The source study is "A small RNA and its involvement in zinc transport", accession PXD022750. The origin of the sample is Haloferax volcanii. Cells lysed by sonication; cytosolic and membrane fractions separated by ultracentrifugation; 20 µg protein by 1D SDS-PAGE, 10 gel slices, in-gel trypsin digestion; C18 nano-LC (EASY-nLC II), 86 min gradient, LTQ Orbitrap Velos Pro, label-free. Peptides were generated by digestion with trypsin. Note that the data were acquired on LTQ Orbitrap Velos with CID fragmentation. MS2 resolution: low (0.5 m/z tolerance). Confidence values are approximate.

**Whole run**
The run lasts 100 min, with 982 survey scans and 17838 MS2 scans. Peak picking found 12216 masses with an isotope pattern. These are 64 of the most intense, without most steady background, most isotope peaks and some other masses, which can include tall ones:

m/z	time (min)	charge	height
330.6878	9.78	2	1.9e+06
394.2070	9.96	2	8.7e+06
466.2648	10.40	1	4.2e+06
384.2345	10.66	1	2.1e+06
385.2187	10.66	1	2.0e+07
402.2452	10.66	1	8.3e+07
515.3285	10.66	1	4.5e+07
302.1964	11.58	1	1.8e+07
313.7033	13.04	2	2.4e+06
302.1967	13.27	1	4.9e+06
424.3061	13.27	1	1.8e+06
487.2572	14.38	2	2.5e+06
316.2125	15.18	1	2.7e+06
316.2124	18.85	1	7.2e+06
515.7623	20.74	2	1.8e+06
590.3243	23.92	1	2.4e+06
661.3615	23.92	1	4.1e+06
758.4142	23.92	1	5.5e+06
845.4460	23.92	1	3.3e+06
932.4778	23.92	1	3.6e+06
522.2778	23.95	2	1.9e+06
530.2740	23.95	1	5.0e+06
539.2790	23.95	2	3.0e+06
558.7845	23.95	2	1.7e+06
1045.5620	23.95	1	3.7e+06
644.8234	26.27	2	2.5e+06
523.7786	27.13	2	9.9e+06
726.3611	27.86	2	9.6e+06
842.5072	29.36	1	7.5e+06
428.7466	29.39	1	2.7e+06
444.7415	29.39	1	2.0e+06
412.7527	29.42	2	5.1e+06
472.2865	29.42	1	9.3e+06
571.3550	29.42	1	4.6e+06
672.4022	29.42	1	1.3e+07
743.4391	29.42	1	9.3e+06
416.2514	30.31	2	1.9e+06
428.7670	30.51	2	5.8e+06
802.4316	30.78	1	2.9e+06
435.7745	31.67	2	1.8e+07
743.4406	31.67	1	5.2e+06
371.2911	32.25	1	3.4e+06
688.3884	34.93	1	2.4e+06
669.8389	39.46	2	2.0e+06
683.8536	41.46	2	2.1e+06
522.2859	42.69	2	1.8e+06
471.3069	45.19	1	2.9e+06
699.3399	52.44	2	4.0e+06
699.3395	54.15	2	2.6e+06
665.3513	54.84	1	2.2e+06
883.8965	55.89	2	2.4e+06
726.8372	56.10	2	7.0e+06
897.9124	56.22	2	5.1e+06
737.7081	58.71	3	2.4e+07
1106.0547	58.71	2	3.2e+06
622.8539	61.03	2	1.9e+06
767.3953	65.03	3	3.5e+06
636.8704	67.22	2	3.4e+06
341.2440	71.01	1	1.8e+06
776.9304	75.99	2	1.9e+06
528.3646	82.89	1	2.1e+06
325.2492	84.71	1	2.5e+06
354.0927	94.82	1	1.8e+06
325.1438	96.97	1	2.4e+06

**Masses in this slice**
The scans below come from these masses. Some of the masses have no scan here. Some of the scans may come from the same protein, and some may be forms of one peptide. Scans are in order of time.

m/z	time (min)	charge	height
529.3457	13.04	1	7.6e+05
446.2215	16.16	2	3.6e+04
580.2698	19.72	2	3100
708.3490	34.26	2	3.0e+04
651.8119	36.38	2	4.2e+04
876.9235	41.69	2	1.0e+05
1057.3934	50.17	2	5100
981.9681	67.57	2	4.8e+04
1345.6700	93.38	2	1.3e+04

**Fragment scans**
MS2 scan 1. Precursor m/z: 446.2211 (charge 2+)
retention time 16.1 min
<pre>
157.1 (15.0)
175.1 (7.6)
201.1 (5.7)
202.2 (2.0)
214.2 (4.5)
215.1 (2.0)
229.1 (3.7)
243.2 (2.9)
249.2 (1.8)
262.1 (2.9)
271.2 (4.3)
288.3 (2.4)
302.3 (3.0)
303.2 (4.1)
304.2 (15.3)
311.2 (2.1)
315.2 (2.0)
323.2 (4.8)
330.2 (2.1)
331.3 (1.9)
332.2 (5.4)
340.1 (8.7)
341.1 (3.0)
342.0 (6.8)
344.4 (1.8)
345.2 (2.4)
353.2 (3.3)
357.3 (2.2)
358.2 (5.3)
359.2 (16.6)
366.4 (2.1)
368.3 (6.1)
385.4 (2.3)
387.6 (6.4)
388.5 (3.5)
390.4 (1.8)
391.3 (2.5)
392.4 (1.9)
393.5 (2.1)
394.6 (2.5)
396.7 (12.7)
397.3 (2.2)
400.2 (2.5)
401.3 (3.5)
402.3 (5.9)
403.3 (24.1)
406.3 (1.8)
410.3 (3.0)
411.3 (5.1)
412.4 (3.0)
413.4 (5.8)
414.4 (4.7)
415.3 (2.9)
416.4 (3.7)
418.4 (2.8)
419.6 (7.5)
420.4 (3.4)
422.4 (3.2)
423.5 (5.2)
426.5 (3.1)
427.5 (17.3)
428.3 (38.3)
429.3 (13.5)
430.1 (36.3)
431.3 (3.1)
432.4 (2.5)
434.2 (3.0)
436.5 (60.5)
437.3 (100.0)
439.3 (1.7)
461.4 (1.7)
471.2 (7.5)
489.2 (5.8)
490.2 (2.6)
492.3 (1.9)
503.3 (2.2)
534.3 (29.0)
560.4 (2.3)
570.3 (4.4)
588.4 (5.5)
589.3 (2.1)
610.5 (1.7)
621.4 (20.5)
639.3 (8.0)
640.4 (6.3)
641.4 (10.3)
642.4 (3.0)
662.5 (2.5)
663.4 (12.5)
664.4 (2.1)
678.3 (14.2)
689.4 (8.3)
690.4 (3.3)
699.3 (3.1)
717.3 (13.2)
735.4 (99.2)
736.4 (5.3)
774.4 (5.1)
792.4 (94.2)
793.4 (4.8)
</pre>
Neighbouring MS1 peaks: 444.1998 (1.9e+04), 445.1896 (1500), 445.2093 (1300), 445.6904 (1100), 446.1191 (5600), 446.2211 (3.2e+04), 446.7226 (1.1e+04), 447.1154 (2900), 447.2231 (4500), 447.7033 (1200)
Proposed sequence: VGGGSMVER (secure, 99%)
Source protein: Large ribosomal subunit protein uL3 (rpl3, A0A6C0UVN8)
Fragment ions: 157.1 b2 | 175.1 y1 | 214.2 b3 | 271.2 b4 | 304.2 y2 | 340.1 b5-H2O or y6^2 | 358.2 b5 | 396.7 y8^2 | 403.3 y3 | 437.3 precursor-H2O^2 | 471.2 b6-H2O | 489.2 b6 | 490.2 b6 13C | 534.3 y4 | 570.3 b7-H2O | 588.4 b7 | 589.3 b7 13C | 621.4 y5 | 678.3 y6 | 689.4 a8 | 699.3 b8-H2O | 717.3 b8 | 735.4 y7 | 736.4 y7 13C | 774.4 y8-H2O | 792.4 y8 | 793.4 y8 13C

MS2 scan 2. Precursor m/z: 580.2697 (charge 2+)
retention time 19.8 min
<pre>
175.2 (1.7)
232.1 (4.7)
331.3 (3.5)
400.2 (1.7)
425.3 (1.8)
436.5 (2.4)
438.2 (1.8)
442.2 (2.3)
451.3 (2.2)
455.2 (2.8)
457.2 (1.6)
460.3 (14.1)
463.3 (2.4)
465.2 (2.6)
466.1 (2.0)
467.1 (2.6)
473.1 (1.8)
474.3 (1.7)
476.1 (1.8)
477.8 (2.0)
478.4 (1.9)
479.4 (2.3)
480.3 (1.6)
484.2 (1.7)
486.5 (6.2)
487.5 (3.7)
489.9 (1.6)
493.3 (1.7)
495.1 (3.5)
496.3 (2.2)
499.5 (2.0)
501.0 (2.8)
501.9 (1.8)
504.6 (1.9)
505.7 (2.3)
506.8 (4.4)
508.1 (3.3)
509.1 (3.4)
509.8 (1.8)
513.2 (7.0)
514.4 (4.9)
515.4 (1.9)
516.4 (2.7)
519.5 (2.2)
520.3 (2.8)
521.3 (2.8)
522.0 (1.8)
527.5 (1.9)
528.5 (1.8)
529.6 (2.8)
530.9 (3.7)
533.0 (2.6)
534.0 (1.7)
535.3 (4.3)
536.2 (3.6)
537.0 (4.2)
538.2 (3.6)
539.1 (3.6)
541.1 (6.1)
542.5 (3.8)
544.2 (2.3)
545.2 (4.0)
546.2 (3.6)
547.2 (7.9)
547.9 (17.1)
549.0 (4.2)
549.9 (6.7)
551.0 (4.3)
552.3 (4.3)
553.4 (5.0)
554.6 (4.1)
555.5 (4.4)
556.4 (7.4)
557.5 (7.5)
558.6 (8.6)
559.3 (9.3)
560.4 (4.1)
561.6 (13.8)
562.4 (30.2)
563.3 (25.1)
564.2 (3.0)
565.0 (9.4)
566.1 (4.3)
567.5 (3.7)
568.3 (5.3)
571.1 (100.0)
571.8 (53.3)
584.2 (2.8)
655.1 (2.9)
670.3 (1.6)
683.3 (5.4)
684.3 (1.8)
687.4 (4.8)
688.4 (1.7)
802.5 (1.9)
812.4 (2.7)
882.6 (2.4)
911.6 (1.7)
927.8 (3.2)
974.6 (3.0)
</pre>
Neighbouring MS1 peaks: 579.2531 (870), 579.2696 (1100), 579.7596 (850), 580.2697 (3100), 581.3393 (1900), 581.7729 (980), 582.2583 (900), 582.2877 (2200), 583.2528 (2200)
Proposed sequence: QNDDGAVEVGR (secure, 99%)
Source protein: Aldo/keto reductase (FQA18_16370, A0A558G789)
Fragment ions: 232.1 y2 | 331.3 y3 | 455.2 b4-H2O | 460.3 y4 | 513.2 b5-NH3 | 559.3 y5 | 560.4 y5 13C | 571.1 precursor-H2O^2 | 584.2 b6-NH3 | 683.3 b7-NH3 | 684.3 b7-NH3 13C | 687.4 y7 | 688.4 y7 13C | 812.4 b8-NH3

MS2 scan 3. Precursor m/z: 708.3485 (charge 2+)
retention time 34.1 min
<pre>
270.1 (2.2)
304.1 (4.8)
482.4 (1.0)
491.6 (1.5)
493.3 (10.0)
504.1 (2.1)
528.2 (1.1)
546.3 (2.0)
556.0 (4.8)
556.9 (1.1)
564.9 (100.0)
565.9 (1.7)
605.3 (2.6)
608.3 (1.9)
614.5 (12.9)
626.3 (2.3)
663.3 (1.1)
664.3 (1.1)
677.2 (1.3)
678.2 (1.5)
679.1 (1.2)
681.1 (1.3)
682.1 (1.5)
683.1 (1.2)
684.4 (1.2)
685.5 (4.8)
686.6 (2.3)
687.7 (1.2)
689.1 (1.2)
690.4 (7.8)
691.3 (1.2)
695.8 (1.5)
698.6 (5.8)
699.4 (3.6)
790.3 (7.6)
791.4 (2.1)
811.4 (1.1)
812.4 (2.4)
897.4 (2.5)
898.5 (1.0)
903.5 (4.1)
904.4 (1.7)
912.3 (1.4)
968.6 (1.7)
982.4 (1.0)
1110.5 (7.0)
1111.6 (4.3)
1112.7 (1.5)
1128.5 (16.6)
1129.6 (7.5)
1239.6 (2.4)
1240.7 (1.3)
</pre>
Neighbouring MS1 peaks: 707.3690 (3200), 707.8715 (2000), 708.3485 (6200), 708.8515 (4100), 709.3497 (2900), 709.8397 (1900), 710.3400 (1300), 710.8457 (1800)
Proposed sequence: STVPQLGQTGYHQ (secure, 99%)
Source protein: Large ribosomal subunit protein uL3 (rpl3, A0A6C0UVN8)
Fragment ions: 270.1 b3-H2O | 504.1 y4 | 564.9 y10^2 | 605.3 y5 | 614.5 y11^2 | 626.3 b6 | 790.3 y7 | 791.4 y7 13C | 811.4 b8 | 903.5 y8 | 904.4 y8 13C | 1110.5 y10-H2O | 1128.5 y10 | 1129.6 y10 13C

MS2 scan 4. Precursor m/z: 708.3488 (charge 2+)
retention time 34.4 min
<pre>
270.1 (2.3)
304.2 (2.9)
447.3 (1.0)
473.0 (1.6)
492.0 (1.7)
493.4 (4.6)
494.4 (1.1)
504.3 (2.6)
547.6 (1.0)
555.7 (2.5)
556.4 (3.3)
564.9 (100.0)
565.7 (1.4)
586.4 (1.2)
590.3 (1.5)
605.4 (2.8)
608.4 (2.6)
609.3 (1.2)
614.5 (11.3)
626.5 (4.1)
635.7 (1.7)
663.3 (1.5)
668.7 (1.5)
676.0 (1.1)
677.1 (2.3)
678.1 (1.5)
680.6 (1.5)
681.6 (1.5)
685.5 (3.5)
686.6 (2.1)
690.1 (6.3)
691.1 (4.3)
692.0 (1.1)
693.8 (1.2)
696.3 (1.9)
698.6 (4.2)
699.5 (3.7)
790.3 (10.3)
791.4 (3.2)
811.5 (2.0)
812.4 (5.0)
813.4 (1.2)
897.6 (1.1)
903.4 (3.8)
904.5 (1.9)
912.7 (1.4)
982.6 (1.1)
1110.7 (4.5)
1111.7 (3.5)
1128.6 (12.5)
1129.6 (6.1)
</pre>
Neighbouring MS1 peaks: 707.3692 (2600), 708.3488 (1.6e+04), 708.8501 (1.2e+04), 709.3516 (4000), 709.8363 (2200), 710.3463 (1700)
The same precursor as scan 3 and at about the same time. The peaks in common include that scan's b8, y4, y5, y7, y8, y10, y10^2 and y11^2.
Proposed sequence: STVPQLGQTGYHQ (secure, 99%)
Source protein: Large ribosomal subunit protein uL3 (rpl3, A0A6C0UVN8)
Fragment ions: 270.1 b3-H2O | 447.3 y3 | 504.3 y4 | 564.9 y10^2 | 605.4 y5 | 608.4 b6-H2O | 614.5 y11^2 | 626.5 b6 | 790.3 y7 | 791.4 y7 13C | 811.5 b8 | 903.4 y8 | 904.5 y8 13C | 1110.7 y10-H2O | 1111.7 y10-H2O 13C | 1128.6 y10 | 1129.6 y10 13C

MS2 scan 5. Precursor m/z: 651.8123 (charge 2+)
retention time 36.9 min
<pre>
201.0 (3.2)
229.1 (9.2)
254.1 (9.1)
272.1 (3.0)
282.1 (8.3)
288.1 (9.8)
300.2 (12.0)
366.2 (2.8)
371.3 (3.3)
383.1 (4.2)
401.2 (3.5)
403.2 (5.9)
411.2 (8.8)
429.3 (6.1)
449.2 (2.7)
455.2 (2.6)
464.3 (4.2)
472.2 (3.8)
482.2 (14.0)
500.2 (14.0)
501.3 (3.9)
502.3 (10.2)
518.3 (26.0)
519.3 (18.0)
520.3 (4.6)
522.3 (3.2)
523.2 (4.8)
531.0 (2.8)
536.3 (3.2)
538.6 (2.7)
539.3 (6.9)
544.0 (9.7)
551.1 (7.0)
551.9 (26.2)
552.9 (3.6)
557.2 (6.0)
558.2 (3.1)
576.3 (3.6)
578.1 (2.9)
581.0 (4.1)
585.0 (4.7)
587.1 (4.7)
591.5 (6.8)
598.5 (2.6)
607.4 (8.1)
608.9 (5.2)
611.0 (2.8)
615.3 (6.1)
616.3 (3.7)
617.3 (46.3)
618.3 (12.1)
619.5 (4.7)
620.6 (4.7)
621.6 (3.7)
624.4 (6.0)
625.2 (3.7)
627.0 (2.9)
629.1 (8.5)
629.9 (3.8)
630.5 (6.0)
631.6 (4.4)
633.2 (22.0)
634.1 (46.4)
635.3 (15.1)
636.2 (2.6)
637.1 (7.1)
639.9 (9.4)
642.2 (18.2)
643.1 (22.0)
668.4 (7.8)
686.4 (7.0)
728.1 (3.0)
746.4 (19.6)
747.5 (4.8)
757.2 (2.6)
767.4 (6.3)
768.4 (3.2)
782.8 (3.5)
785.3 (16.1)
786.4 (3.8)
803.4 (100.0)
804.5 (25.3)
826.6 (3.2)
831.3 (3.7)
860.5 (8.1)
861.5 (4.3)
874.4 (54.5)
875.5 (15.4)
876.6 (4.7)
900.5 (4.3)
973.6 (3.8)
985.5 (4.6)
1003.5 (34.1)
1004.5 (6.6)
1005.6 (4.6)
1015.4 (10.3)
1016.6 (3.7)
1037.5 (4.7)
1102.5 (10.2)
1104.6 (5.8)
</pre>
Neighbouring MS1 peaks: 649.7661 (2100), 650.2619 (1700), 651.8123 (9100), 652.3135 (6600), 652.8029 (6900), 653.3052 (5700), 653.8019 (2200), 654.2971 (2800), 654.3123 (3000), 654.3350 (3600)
Proposed sequence: EAVEAGEVDDLR (secure, 99%)
Source protein: Large ribosomal subunit protein uL3 (rpl3, A0A6C0UVN8)
Fragment ions: 201.0 b2 | 272.1 a3 | 282.1 b3-H2O | 288.1 y2 | 300.2 b3 | 401.2 a4 | 403.2 y3 | 411.2 b4-H2O | 429.3 b4 | 472.2 a5 | 482.2 b5-H2O | 500.2 b5 | 502.3 y9^2 | 518.3 y4 | 539.3 b6-H2O | 551.9 y10^2 | 557.2 b6 | 617.3 y5 | 618.3 y5 13C | 643.1 precursor-H2O^2 | 668.4 b7-H2O | 686.4 b7 | 746.4 y6 | 747.5 y6 13C | 767.4 b8-H2O | 768.4 b8-H2O 13C | 785.3 b8 | 803.4 y7 | 804.5 y7 13C | 874.4 y8 | 875.5 y8 13C | 900.5 b9 | 985.5 y9-H2O | 1003.5 y9 | 1004.5 y9 13C | 1015.4 b10 | 1016.6 b10 13C | 1102.5 y10

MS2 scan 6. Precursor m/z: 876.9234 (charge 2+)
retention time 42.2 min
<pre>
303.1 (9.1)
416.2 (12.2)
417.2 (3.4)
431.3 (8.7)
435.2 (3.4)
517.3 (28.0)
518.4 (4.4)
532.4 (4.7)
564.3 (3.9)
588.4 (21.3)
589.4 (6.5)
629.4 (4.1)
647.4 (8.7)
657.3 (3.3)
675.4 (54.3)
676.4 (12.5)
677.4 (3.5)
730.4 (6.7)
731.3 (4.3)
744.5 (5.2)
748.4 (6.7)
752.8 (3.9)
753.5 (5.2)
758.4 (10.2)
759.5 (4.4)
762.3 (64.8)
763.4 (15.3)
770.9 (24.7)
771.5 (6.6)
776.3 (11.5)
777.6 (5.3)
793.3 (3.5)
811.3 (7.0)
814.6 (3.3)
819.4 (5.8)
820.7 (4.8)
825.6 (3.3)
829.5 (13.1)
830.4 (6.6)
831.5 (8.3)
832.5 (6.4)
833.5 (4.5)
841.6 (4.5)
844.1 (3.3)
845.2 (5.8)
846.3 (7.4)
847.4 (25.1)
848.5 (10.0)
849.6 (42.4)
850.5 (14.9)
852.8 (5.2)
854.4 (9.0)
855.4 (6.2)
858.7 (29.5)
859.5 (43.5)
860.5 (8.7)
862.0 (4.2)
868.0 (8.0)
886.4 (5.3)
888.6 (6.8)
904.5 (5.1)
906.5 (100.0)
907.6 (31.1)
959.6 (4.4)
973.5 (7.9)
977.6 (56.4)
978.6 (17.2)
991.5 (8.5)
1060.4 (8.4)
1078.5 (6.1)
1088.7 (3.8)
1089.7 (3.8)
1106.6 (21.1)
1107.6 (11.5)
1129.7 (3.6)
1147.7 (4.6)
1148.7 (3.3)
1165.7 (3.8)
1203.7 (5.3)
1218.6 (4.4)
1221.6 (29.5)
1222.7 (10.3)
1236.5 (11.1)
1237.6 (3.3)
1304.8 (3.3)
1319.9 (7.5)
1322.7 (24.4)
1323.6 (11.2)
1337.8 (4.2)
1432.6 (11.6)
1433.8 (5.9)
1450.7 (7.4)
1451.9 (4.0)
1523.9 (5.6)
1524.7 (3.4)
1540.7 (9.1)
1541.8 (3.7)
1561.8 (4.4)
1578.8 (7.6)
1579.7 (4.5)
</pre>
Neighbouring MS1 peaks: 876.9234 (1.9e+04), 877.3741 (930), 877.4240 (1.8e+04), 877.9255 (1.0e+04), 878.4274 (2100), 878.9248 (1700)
Proposed sequence: no reliable match

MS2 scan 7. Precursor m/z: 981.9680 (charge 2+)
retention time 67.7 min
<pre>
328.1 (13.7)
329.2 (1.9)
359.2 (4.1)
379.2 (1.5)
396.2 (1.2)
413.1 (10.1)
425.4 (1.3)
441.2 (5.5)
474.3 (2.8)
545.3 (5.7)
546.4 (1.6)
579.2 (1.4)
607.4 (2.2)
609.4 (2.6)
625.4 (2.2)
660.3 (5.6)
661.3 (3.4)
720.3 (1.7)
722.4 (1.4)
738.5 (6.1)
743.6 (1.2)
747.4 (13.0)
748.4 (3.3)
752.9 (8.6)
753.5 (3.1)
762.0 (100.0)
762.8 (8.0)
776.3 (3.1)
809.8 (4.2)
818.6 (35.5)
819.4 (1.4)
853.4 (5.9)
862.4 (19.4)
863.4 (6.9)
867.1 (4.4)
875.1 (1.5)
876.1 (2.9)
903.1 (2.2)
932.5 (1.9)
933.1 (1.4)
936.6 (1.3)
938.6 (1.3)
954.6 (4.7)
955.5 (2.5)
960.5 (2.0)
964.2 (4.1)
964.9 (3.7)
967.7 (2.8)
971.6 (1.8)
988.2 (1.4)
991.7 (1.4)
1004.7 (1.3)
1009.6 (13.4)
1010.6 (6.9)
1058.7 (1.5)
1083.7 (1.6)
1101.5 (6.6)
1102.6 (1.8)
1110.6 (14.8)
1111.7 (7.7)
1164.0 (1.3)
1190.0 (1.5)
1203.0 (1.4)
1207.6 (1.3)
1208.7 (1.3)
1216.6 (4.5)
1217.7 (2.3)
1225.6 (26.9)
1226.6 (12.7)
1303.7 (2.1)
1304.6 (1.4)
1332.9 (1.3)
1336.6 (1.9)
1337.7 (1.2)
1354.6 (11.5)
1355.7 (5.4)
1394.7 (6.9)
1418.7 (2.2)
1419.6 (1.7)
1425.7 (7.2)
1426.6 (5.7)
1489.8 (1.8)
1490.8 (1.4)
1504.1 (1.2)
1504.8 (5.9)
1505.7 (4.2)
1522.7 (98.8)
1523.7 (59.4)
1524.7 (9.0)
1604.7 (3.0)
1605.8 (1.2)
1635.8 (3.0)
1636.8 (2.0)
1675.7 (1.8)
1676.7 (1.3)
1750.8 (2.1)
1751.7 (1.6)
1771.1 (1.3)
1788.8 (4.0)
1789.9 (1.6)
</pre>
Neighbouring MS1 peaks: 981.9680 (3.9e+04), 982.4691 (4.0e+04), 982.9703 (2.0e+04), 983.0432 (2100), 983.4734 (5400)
Proposed sequence: VLDLPAEDTFDSDADALR (secure, 99%)
Source protein: Large ribosomal subunit protein uL3 (rpl3, A0A6C0UVN8)
Fragment ions: 328.1 b3 | 359.2 y3 | 413.1 a4 | 441.2 b4 | 474.3 y4 | 545.3 y5 | 546.4 y5 13C | 609.4 b6 | 660.3 y6 | 738.5 b7 | 747.4 y7 | 748.4 y7 13C | 752.9 y14-H2O^2 | 762.0 y14^2 | 818.6 y15^2 | 853.4 b8 | 862.4 y8 | 863.4 y8 13C | 876.1 y16^2 | 954.6 b9 | 955.5 b9 13C | 1009.6 y9 | 1010.6 y9 13C | 1101.5 b10 | 1102.6 b10 13C | 1110.6 y10 | 1111.7 y10 13C | 1216.6 b11 | 1217.7 b11 13C | 1225.6 y11 | 1226.6 y11 13C | 1303.7 b12 | 1304.6 b12 13C | 1354.6 y12 | 1355.7 y12 13C | 1418.7 b13 | 1419.6 b13 13C | 1425.7 y13 | 1426.6 y13 13C | 1504.8 y14-H2O | 1522.7 y14 | 1523.7 y14 13C | 1604.7 b15 | 1605.8 b15 13C | 1635.8 y15 | 1636.8 y15 13C | 1750.8 y16 | 1751.7 y16 13C | 1788.8 b17 | 1789.9 b17 13C

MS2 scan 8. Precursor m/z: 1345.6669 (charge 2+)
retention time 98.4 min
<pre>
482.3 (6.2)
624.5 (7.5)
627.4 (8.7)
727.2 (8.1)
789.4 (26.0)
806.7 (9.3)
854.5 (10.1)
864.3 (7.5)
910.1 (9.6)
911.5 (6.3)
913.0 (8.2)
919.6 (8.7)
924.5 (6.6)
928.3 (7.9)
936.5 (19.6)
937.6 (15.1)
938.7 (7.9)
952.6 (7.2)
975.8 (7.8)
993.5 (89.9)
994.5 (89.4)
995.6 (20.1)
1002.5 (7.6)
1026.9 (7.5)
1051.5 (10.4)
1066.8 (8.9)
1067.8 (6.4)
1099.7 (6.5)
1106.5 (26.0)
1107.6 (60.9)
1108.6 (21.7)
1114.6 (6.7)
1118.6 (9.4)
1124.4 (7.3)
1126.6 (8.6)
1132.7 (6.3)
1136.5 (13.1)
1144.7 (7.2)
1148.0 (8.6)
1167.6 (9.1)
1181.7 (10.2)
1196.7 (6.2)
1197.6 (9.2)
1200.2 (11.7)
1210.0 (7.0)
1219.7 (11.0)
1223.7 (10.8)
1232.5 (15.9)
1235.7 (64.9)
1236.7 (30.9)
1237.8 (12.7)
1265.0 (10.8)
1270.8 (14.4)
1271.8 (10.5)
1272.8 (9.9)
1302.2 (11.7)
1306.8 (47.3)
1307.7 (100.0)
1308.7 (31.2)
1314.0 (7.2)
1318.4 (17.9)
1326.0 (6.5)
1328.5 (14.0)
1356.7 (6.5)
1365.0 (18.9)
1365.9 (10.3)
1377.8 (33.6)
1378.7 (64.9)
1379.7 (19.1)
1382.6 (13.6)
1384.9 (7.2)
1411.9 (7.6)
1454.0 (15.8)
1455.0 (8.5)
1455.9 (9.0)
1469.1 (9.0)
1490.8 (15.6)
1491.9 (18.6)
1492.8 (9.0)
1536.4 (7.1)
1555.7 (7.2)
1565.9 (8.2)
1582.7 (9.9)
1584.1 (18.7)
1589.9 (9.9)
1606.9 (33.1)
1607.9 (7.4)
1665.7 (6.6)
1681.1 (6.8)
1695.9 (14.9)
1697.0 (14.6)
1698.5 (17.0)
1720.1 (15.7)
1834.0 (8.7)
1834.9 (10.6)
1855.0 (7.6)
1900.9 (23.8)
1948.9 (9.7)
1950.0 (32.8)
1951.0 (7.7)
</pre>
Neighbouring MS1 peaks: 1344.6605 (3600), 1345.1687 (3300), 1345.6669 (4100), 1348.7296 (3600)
Proposed sequence: unassigned

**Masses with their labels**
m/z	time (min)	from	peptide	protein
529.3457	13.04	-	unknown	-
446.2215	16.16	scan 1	VGGGSMVER	rpl3
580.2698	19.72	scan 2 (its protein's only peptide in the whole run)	QNDDGAVEVGR	Aldo/keto reductase (A0A558G789) (rests on one peptide)
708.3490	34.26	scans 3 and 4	STVPQLGQTGYHQ	rpl3
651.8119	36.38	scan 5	EAVEAGEVDDLR	rpl3
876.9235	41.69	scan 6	unknown	-
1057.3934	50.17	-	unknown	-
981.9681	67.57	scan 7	VLDLPAEDTFDSDADALR	rpl3
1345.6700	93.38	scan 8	unknown	-

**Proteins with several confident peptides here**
- Scans 1, 3, 4, 5 and 7: 4 peptides of Large ribosomal subunit protein uL3 (rpl3, A0A6C0UVN8). These scans cover residues 113-142, 167-175 and 250-262 of its 338 residues.